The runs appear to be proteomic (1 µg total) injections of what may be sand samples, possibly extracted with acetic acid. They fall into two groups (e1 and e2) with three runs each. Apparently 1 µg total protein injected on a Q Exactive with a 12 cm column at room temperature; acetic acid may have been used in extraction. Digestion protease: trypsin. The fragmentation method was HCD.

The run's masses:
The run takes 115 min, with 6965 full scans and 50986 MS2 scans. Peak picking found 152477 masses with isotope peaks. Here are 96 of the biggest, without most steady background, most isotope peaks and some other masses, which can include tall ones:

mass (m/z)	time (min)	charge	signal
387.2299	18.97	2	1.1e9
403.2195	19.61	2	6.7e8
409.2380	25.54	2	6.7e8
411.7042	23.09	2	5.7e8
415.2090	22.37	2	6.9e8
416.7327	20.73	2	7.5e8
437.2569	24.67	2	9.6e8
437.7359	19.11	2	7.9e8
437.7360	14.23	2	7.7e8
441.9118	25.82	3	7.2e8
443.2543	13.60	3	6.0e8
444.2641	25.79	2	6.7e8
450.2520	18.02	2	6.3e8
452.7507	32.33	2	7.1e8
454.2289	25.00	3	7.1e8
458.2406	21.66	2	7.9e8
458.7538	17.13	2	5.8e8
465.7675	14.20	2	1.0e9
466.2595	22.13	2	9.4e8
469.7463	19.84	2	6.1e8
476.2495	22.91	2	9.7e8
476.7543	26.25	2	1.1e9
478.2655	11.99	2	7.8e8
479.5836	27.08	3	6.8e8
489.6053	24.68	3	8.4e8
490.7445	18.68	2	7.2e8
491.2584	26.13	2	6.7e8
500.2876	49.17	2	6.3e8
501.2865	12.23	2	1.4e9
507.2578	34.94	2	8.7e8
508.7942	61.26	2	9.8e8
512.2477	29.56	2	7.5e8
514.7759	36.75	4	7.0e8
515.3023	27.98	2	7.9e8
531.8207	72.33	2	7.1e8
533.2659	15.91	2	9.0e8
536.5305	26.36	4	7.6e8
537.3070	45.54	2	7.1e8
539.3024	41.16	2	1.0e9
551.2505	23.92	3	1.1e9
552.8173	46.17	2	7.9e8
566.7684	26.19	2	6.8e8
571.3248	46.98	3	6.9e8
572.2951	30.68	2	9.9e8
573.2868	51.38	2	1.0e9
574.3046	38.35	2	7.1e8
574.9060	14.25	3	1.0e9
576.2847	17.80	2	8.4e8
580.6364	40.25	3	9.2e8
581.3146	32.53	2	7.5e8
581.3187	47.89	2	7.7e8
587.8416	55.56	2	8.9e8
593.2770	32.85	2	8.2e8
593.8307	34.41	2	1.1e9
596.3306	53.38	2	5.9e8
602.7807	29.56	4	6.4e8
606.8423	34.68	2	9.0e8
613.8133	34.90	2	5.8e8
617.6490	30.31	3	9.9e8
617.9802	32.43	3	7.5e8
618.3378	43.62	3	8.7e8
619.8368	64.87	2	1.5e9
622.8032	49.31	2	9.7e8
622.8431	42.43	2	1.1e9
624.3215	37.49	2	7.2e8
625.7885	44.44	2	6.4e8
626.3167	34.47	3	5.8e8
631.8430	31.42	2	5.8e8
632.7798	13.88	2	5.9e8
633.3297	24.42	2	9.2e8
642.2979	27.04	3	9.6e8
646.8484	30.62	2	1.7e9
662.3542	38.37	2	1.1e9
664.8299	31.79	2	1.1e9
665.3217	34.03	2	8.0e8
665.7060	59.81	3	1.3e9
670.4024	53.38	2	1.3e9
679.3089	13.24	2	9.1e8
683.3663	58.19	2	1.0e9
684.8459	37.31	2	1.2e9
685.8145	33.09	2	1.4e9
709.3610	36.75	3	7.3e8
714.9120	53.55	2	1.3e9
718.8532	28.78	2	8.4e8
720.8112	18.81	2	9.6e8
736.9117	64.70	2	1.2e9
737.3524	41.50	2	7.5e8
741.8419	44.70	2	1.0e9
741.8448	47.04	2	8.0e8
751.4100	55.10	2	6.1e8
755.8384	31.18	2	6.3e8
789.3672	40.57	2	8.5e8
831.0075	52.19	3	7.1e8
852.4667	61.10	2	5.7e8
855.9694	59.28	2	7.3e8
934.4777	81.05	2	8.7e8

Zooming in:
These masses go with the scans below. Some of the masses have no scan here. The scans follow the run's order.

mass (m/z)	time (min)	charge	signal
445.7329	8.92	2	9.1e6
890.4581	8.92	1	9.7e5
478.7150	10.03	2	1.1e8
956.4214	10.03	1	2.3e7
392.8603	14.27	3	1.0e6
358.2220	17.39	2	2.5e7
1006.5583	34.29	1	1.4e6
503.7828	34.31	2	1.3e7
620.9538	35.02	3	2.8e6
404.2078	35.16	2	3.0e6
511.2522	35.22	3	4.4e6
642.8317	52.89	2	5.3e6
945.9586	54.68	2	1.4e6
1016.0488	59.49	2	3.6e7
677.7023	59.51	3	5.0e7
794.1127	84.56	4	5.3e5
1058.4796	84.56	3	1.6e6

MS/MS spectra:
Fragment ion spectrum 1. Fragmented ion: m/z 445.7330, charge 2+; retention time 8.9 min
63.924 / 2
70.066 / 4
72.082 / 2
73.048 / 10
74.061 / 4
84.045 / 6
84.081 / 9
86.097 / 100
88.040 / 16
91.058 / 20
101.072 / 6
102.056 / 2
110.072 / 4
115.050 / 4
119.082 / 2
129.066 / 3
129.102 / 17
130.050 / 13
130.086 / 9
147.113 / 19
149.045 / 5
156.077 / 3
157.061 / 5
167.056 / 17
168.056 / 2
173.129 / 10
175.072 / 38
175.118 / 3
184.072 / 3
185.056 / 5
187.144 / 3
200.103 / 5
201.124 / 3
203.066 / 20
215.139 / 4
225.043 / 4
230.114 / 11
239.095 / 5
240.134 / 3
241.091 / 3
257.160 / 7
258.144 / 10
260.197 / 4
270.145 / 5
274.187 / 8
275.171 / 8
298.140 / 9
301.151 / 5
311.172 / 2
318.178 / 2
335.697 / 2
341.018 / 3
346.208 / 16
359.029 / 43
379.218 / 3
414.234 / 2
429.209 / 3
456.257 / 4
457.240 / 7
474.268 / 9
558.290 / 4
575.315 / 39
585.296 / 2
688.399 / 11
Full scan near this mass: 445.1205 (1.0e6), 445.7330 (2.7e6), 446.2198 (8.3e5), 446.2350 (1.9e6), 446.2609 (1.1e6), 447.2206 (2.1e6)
Suggested sequence: DSLTQAQK [99%]
Fragment matches:
* 74.061 = imm. T
* 84.045 = imm. Q-NH3
* 84.081 = imm. K-NH3
* 86.097 = imm. L/I
* 88.040 = a(1)
* 101.072 = imm. Q
* 129.102 = y(1)-H2O
* 130.086 = y(1)-NH3
* 147.113 = y(1)
* 173.129 = internal-SL-CO
* 175.072 = a(2)
* 185.056 = b(2)-H2O
* 187.144 = internal-LT-CO
* 200.103 = internal-QA
* 201.124 = internal-SL
* 203.066 = b(2)
* 215.139 = internal-LT
* 230.114 = internal-TQ
* 257.160 = y(2)-H2O
* 258.144 = y(2)-NH3
* 275.171 = y(2)
* 298.140 = b(3)-H2O
* 301.151 = internal-TQA
* 335.697 = y(6)-H2O++
* 346.208 = y(3)
* 379.218 = y(7)-H2O++
* 414.234 = internal-LTQA
* 429.209 = internal-TQAQ
* 456.257 = y(4)-H2O
* 457.240 = y(4)-NH3
* 474.268 = y(4)
* 558.290 = y(5)-NH3
* 575.315 = y(5)
* 688.399 = y(6)

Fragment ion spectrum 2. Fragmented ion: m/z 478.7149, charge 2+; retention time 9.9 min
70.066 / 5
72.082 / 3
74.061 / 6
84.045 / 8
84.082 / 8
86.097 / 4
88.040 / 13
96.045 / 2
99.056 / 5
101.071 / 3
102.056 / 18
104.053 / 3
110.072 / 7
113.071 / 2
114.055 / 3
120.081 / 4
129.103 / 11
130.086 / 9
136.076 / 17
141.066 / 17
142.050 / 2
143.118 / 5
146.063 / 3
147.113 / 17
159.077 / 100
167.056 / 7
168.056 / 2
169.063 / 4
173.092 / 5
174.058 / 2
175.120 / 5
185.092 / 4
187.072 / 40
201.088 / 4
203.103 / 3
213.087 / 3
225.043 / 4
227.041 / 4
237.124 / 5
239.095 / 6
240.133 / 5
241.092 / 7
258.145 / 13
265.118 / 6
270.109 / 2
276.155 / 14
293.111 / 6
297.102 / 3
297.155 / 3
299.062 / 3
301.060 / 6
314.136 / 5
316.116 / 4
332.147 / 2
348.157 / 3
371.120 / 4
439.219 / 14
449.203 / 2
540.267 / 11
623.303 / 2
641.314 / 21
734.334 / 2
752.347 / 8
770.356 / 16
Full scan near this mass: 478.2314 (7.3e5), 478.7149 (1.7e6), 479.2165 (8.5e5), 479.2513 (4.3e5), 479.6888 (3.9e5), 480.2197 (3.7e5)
Suggested sequence: DAETTYEK [99%]
Fragment matches:
* 74.061 = imm. T
* 84.045 = imm. E-H2O
* 84.082 = imm. K-NH3
* 88.040 = a(1)
* 102.056 = imm. E
* 129.103 = y(1)-H2O
* 130.086 = y(1)-NH3
* 136.076 = imm. Y
* 147.113 = y(1)
* 159.077 = a(2)
* 169.063 = b(2)-H2O
* 173.092 = internal-AE-CO
* 185.092 = internal-TT-H2O
* 187.072 = b(2)
* 201.088 = internal-AE
* 203.103 = internal-TT
* 237.124 = internal-TY-CO
* 258.145 = y(2)-H2O
* 265.118 = internal-TY
* 276.155 = y(2)
* 293.111 = internal-YE
* 314.136 = internal-ETT-H2O
* 316.116 = b(3)
* 332.147 = internal-ETT
* 439.219 = y(3)
* 540.267 = y(4)
* 623.303 = y(5)-H2O
* 641.314 = y(5)
* 752.347 = y(6)-H2O
* 770.356 = y(6)

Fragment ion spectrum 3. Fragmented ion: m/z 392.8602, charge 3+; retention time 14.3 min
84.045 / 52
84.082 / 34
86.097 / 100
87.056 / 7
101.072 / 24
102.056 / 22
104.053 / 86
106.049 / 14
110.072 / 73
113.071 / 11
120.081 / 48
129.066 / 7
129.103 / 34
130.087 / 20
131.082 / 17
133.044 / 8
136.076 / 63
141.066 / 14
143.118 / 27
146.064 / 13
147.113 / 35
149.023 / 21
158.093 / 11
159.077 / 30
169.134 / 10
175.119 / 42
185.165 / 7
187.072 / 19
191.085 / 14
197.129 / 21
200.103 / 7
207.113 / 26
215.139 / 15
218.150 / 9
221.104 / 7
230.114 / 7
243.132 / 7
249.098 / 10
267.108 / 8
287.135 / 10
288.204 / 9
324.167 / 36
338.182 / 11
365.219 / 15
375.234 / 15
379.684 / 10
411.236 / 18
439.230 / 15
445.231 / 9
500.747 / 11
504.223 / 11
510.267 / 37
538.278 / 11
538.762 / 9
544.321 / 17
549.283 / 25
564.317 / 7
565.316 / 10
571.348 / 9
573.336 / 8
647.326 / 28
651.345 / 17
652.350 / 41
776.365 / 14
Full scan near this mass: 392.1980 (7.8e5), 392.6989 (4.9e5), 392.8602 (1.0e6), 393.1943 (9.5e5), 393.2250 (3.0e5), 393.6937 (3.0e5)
Suggested sequence: TGELEHATYR [99%]
Fragment matches:
* 84.045 = imm. E-H2O
* 86.097 = imm. L/I
* 102.056 = imm. E
* 110.072 = imm. H
* 131.082 = a(2)
* 136.076 = imm. Y
* 141.066 = b(2)-H2O
* 158.093 = y(1)-NH3
* 159.077 = b(2)
* 175.119 = y(1)
* 324.167 = y(5)++
* 338.182 = y(2)
* 379.684 = y(6)-H2O++
* 439.230 = y(3)
* 445.231 = y(7)++
* 500.747 = y(8)-H2O++
* 510.267 = y(4)
* 647.326 = y(5)
* 776.365 = y(6)

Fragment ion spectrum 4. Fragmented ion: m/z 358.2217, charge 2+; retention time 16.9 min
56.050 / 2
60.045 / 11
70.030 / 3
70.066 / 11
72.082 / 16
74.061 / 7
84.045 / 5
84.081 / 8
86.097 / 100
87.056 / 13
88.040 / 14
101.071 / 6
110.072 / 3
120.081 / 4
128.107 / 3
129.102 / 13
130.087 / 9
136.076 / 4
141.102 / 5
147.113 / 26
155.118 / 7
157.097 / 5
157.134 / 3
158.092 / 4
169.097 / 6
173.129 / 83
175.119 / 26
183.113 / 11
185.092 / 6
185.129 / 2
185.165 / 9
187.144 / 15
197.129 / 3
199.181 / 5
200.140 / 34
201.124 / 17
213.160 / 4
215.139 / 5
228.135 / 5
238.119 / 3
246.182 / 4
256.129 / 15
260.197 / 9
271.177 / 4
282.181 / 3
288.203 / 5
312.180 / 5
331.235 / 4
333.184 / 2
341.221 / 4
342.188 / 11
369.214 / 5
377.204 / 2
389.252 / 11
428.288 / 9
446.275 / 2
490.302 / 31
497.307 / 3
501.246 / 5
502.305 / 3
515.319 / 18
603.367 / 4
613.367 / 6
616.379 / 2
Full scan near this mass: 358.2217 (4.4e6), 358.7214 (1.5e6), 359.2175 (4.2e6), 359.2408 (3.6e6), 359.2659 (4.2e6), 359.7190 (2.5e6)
Suggested sequence: SLPASLK [45%]; alternatively SIPASIK [45%]
The I/L forms fit the peaks equally well.
Fragment matches under the best match:
* 60.045 = a(1)
* 70.066 = imm. P
* 84.081 = imm. K-NH3
* 86.097 = imm. L/I
* 129.102 = y(1)-H2O
* 130.087 = y(1)-NH3
* 141.102 = internal-PA-CO
* 147.113 = y(1)
* 169.097 = internal-PA
* 173.129 = a(2)
* 183.113 = b(2)-H2O
* 201.124 = b(2)
* 238.119 = internal-PAS-H2O
* 256.129 = internal-PAS
* 260.197 = y(2)
* 282.181 = internal-LPA
* 341.221 = a(4)
* 369.214 = b(4)
* 497.307 = y(5)-H2O
* 515.319 = y(5)

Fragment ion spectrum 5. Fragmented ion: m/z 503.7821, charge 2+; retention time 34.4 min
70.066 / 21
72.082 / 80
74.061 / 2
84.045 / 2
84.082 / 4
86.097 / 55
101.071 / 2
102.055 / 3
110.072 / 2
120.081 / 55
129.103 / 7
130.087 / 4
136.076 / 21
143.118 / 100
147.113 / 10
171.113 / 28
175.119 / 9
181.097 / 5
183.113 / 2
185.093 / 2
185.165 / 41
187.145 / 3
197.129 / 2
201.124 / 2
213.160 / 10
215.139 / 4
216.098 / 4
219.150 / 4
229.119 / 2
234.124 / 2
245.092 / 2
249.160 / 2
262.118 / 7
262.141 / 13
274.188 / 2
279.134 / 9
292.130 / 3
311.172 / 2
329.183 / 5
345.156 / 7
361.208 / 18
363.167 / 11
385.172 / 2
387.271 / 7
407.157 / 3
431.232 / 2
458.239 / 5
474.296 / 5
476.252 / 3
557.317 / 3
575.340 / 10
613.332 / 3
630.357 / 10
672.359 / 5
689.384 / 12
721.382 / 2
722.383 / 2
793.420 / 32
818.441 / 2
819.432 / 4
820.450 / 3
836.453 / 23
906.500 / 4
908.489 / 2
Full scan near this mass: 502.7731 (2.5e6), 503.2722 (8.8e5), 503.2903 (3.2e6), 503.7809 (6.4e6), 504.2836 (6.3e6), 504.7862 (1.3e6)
Suggested sequence: AVFNTIVDK [99%]
Fragment matches:
* 72.082 = imm. V
* 74.061 = imm. T
* 84.082 = imm. K-NH3
* 86.097 = imm. L/I
* 120.081 = imm. F
* 129.103 = y(1)-H2O
* 130.087 = y(1)-NH3
* 143.118 = a(2)
* 147.113 = y(1)
* 171.113 = b(2)
* 185.165 = internal-IV-CO
* 187.145 = internal-TI-CO
* 197.129 = internal-TI-H2O
* 213.160 = internal-IV
* 215.139 = internal-TI
* 216.098 = internal-NT
* 234.124 = internal-FN-CO
* 262.118 = internal-FN
* 262.141 = y(2)
* 311.172 = internal-NTI-H2O
* 329.183 = internal-NTI
* 345.156 = internal-FNT-H2O
* 361.208 = y(3)
* 363.167 = internal-FNT
* 474.296 = y(4)
* 476.252 = internal-FNTI
* 575.340 = y(5)
* 672.359 = y(6)-NH3
* 689.384 = y(6)
* 818.441 = y(7)-H2O
* 819.432 = y(7)-NH3
* 836.453 = y(7)

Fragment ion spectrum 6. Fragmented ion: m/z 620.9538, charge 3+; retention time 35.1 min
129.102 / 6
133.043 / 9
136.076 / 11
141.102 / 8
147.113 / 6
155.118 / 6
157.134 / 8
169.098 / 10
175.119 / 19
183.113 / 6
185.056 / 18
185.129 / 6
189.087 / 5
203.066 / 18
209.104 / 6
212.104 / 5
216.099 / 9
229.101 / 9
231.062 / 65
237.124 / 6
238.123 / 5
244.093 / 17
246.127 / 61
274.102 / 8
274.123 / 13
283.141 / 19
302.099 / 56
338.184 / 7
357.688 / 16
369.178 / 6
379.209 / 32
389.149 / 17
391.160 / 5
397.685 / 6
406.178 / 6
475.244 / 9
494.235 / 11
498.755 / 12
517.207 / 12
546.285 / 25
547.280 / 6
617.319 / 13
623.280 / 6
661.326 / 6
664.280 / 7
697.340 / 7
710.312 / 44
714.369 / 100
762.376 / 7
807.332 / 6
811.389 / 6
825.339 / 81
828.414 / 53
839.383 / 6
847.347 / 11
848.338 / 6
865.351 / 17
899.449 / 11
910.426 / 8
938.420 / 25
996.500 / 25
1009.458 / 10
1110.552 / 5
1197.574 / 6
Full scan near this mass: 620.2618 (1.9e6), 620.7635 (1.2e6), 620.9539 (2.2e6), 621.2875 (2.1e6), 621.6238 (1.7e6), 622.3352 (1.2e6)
Suggested sequence: C[Carbamidomethyl]LDQFSNPANPAAHYR [99%]
Fragment matches:
* 133.043 = a(1)
* 136.076 = imm. Y
* 141.102 = internal-PA-CO
* 169.098 = internal-PA
* 175.119 = y(1)
* 209.104 = internal-AH
* 212.104 = internal-NP
* 216.099 = internal-DQ-CO
* 238.123 = y(3)++
* 244.093 = internal-DQ
* 246.127 = a(2)
* 274.123 = b(2)
* 283.141 = internal-NPA
* 338.184 = y(2)
* 357.688 = y(6)++
* 389.149 = b(3)
* 391.160 = internal-DQF
* 475.244 = y(3)
* 498.755 = y(9)++
* 517.207 = b(4)
* 546.285 = y(4)
* 617.319 = y(5)
* 664.280 = b(5)
* 697.340 = y(6)-NH3
* 714.369 = y(6)
* 811.389 = y(7)-NH3
* 828.414 = y(7)
* 847.347 = b(7)-H2O
* 848.338 = b(7)-NH3
* 865.351 = b(7)
* 899.449 = y(8)
* 996.500 = y(9)
* 1110.552 = y(10)
* 1197.574 = y(11)

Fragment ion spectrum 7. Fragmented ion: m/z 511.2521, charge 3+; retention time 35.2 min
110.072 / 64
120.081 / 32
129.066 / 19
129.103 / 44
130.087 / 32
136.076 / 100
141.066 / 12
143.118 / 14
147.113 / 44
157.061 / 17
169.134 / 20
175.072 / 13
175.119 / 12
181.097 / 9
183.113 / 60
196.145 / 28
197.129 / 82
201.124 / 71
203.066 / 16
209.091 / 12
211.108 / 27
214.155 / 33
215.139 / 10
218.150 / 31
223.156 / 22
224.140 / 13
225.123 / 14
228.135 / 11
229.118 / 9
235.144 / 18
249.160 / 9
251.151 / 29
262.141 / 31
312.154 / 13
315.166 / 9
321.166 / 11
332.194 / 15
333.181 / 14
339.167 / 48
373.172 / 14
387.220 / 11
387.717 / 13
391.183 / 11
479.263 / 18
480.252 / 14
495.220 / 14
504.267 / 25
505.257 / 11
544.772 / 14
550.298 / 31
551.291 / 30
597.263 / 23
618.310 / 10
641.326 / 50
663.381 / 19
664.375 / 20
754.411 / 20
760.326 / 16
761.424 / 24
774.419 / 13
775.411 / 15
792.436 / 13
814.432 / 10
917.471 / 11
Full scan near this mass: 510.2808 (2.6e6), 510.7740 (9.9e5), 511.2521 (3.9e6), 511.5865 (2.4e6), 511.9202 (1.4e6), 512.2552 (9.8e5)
Suggested sequence: QLSDGNYIHLEDK [99%]
Fragment matches:
* 110.072 = imm. H
* 129.103 = y(1)-H2O
* 130.087 = y(1)-NH3
* 136.076 = imm. Y
* 147.113 = y(1)
* 214.155 = a(2)
* 224.140 = b(2)-H2O
* 225.123 = b(2)-NH3
* 262.141 = y(2)
* 312.154 = b(3)-NH3
* 321.166 = y(5)++
* 373.172 = y(3)-H2O
* 391.183 = y(3)
* 495.220 = internal-HLED
* 504.267 = y(4)
* 544.772 = y(9)++
* 597.263 = b(6)-H2O
* 641.326 = y(5)
* 754.411 = y(6)
* 760.326 = b(7)-H2O
* 917.471 = y(7)

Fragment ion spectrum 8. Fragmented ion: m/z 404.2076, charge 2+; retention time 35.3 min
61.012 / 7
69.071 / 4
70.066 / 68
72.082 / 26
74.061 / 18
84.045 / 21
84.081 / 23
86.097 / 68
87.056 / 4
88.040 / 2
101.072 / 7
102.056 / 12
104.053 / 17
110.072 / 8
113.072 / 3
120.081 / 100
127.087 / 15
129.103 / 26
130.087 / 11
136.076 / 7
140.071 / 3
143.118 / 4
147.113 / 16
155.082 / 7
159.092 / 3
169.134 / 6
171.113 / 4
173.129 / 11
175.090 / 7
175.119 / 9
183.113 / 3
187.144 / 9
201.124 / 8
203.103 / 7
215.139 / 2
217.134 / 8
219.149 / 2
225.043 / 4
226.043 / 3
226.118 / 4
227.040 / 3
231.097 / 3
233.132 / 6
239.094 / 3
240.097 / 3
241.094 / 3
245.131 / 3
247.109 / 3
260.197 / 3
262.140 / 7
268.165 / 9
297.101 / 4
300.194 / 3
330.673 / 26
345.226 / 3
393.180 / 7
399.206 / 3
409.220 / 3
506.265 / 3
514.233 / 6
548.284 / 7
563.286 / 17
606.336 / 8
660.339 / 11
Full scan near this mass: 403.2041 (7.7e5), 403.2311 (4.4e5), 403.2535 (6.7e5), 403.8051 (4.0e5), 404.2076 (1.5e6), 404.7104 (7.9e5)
Suggested sequence: FPGLMDK [99%]
Fragment matches:
* 70.066 = imm. P
* 84.081 = imm. K-NH3
* 86.097 = imm. L/I
* 88.040 = imm. D
* 104.053 = imm. M
* 120.081 = imm. F
* 127.087 = internal-PG-CO
* 129.103 = y(1)-H2O
* 130.087 = y(1)-NH3
* 143.118 = internal-GL-CO
* 147.113 = y(1)
* 155.082 = internal-PG
* 171.113 = internal-GL
* 217.134 = a(2)
* 245.131 = b(2)
* 262.140 = y(2)
* 268.165 = internal-PGL
* 330.673 = y(6)++
* 393.180 = y(3)
* 399.206 = internal-PGLM
* 506.265 = y(4)
* 514.233 = internal-PGLMD
* 563.286 = y(5)
* 660.339 = y(6)

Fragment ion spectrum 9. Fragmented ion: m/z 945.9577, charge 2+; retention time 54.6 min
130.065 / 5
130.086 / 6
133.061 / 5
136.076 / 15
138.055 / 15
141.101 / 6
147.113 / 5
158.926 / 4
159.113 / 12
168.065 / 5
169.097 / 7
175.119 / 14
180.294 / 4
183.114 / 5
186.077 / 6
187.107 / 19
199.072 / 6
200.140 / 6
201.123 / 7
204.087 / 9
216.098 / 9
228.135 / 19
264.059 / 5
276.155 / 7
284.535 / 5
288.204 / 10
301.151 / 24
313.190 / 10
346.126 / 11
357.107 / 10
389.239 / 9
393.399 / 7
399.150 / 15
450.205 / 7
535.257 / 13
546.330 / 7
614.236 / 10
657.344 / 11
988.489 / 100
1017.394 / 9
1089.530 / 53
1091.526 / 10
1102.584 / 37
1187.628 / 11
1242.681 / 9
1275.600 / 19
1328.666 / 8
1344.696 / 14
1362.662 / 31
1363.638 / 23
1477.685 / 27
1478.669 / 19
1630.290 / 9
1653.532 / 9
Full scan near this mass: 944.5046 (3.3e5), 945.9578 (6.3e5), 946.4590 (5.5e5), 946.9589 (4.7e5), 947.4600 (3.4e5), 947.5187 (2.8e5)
Suggested sequence: SVNLDSWTPEQVQTMR [99%]
Fragment matches:
* 159.113 = a(2)
* 169.097 = b(2)-H2O
* 175.119 = y(1)
* 187.107 = b(2)
* 200.140 = internal-NL-CO
* 228.135 = internal-NL
* 301.151 = b(3)
* 535.257 = y(4)
* 988.489 = y(8)
* 1089.530 = y(9)
* 1275.600 = y(10)
* 1362.662 = y(11)
* 1477.685 = y(12)

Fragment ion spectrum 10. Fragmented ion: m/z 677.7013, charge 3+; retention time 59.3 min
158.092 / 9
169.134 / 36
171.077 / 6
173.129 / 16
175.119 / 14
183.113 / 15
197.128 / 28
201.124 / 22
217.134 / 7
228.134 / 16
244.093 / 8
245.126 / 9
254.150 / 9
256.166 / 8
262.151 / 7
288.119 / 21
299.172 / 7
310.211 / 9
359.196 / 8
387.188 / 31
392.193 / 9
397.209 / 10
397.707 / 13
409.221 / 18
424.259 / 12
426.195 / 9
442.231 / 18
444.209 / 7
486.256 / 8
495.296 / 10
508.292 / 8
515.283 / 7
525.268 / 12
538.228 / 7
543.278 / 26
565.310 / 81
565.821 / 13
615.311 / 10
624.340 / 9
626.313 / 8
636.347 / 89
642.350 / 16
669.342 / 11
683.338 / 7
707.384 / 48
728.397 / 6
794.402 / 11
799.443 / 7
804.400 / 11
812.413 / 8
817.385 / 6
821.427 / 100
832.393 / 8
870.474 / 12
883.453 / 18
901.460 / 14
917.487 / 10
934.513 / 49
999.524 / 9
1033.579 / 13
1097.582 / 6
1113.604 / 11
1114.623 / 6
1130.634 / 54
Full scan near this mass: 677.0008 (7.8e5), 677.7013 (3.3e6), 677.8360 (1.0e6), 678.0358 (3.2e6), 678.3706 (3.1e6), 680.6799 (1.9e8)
Suggested sequence: VTADVGVTSAPVINAAGVFSR [99%]
Fragment matches:
* 158.092 = y(1)-NH3
* 169.134 = internal-PV-CO
* 173.129 = a(2)
* 175.119 = y(1)
* 183.113 = b(2)-H2O
* 197.128 = internal-PV
* 201.124 = b(2)
* 228.134 = internal-IN
* 245.126 = y(2)-NH3
* 254.150 = b(3)-H2O
* 256.166 = internal-VGV
* 262.151 = y(2)
* 288.119 = internal-TAD
* 299.172 = internal-INA
* 310.211 = internal-PVI
* 359.196 = a(4)
* 387.188 = b(4)
* 392.193 = y(3)-NH3
* 409.221 = y(3)
* 424.259 = internal-PVIN
* 486.256 = b(5)
* 495.296 = internal-PVINA
* 508.292 = y(4)
* 515.283 = a(6)
* 525.268 = b(6)-H2O
* 543.278 = b(6)
* 565.310 = y(5)
* 565.821 = y(11)++
* 624.340 = b(7)-H2O
* 636.347 = y(6)
* 642.350 = b(7)
* 707.384 = y(7)
* 804.400 = y(8)-NH3
* 812.413 = b(9)-H2O
* 821.427 = y(8)
* 883.453 = b(10)-H2O
* 901.460 = b(10)
* 917.487 = y(9)-NH3
* 934.513 = y(9)
* 1033.579 = y(10)
* 1097.582 = b(12)
* 1113.604 = y(11)-NH3
* 1130.634 = y(11)

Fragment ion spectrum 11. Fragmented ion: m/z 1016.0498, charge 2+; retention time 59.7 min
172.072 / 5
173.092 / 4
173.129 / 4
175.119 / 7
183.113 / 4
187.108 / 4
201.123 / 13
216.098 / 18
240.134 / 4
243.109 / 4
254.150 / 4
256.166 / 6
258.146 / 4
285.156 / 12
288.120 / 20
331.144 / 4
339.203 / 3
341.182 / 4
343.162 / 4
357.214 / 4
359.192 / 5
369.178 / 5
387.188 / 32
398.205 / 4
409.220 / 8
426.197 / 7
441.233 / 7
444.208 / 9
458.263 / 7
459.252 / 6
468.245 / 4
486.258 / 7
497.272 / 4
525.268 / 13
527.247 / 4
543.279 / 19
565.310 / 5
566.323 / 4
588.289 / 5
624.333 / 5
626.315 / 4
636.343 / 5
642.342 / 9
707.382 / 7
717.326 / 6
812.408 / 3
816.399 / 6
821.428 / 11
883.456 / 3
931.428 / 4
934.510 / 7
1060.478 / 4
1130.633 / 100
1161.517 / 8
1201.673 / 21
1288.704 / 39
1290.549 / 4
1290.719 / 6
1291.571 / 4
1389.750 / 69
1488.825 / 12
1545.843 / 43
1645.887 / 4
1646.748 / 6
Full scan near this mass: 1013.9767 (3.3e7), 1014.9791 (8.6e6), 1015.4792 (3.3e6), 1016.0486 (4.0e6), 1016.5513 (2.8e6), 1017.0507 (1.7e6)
Same neutral mass as scan 10, in a different charge state and at about the same time. Recurring here: that scan's y(1), y(3), y(5), y(6), y(7), y(8), y(9) and y(11).
Suggested sequence: VTADVGVTSAPVINAAGVFSR [99%]
Fragment matches:
* 173.092 = internal-TA
* 173.129 = a(2)
* 175.119 = y(1)
* 183.113 = b(2)-H2O
* 201.123 = b(2)
* 240.134 = internal-GVT-H2O
* 254.150 = b(3)-H2O
* 256.166 = internal-VGV
* 258.146 = internal-GVT
* 288.120 = internal-TAD
* 343.162 = internal-ADVG
* 357.214 = internal-VGVT
* 359.192 = a(4)
* 369.178 = b(4)-H2O
* 387.188 = b(4)
* 409.220 = y(3)
* 458.263 = a(5)
* 468.245 = b(5)-H2O
* 486.258 = b(5)
* 525.268 = b(6)-H2O
* 543.279 = b(6)
* 565.310 = y(5)
* 624.333 = b(7)-H2O
* 636.343 = y(6)
* 642.342 = b(7)
* 707.382 = y(7)
* 821.428 = y(8)
* 883.456 = b(10)-H2O
* 934.510 = y(9)
* 1130.633 = y(11)
* 1201.673 = y(12)
* 1288.704 = y(13)
* 1389.750 = y(14)
* 1488.825 = y(15)
* 1545.843 = y(16)

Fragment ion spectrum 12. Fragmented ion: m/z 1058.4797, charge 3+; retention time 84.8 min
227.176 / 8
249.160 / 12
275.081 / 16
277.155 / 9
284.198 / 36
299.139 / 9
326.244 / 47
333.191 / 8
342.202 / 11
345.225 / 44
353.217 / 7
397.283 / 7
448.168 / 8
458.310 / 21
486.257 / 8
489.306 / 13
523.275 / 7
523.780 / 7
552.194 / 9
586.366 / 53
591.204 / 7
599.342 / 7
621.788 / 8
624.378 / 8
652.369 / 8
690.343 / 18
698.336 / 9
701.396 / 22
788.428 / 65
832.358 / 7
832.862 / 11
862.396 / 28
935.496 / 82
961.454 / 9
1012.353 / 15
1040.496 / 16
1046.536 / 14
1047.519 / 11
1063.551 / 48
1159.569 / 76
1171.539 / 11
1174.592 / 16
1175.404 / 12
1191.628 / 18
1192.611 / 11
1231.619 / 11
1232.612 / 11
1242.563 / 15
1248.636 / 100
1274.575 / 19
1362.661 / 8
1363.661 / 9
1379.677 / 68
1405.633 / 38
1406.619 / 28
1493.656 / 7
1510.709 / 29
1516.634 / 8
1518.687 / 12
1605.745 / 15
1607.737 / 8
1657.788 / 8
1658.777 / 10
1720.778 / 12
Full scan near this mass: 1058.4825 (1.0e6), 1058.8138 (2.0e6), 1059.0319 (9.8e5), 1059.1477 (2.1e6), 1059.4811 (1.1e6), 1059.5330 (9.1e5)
Suggested sequence: VLLYYGDTDMAC[Carbamidomethyl]NFMMGQQFSDQLGLR [99%]
Fragment matches:
* 227.176 = internal-LL
* 249.160 = internal-LY-CO
* 275.081 = internal-C[Carbamidomethyl]N
* 277.155 = internal-LY
* 284.198 = internal-LGL
* 326.244 = b(3)
* 345.225 = y(3)
* 448.168 = internal-MMGQ
* 458.310 = y(4)
* 489.306 = b(4)
* 523.275 = y(9)-H2O++
* 523.780 = y(9)-H2O++ iso1
* 586.366 = y(5)
* 624.378 = a(5)
* 652.369 = b(5)
* 690.343 = y(12)++
* 701.396 = y(6)
* 788.428 = y(7)
* 935.496 = y(8)
* 1040.496 = b(9)
* 1046.536 = y(9)-NH3
* 1063.551 = y(9)
* 1171.539 = b(10)
* 1174.592 = y(10)-NH3
* 1231.619 = y(11)-NH3
* 1232.612 = y(11)-NH3 iso1
* 1242.563 = b(11)
* 1248.636 = y(11)
* 1362.661 = y(12)-NH3
* 1363.661 = y(12)-NH3 iso1
* 1379.677 = y(12)
* 1510.709 = y(13)
* 1516.634 = b(13)
* 1657.788 = y(14)

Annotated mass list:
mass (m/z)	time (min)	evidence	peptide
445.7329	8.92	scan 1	DSLTQAQK
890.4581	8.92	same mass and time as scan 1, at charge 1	DSLTQAQK
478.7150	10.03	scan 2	DAETTYEK
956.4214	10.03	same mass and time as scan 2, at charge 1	DAETTYEK
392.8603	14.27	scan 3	TGELEHATYR
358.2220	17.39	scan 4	SLPASLK (I or L uncertain)
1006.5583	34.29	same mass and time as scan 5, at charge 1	AVFNTIVDK
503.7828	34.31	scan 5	AVFNTIVDK
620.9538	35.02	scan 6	C[Carbamidomethyl]LDQFSNPANPAAHYR
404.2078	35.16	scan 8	FPGLMDK
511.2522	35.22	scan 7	QLSDGNYIHLEDK
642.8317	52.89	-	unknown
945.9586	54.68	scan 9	SVNLDSWTPEQVQTMR
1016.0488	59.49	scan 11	VTADVGVTSAPVINAAGVFSR
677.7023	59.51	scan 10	VTADVGVTSAPVINAAGVFSR
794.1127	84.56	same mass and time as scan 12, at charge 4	VLLYYGDTDMAC[Carbamidomethyl]NFMMGQQFSDQLGLR
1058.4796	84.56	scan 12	VLLYYGDTDMAC[Carbamidomethyl]NFMMGQQFSDQLGLR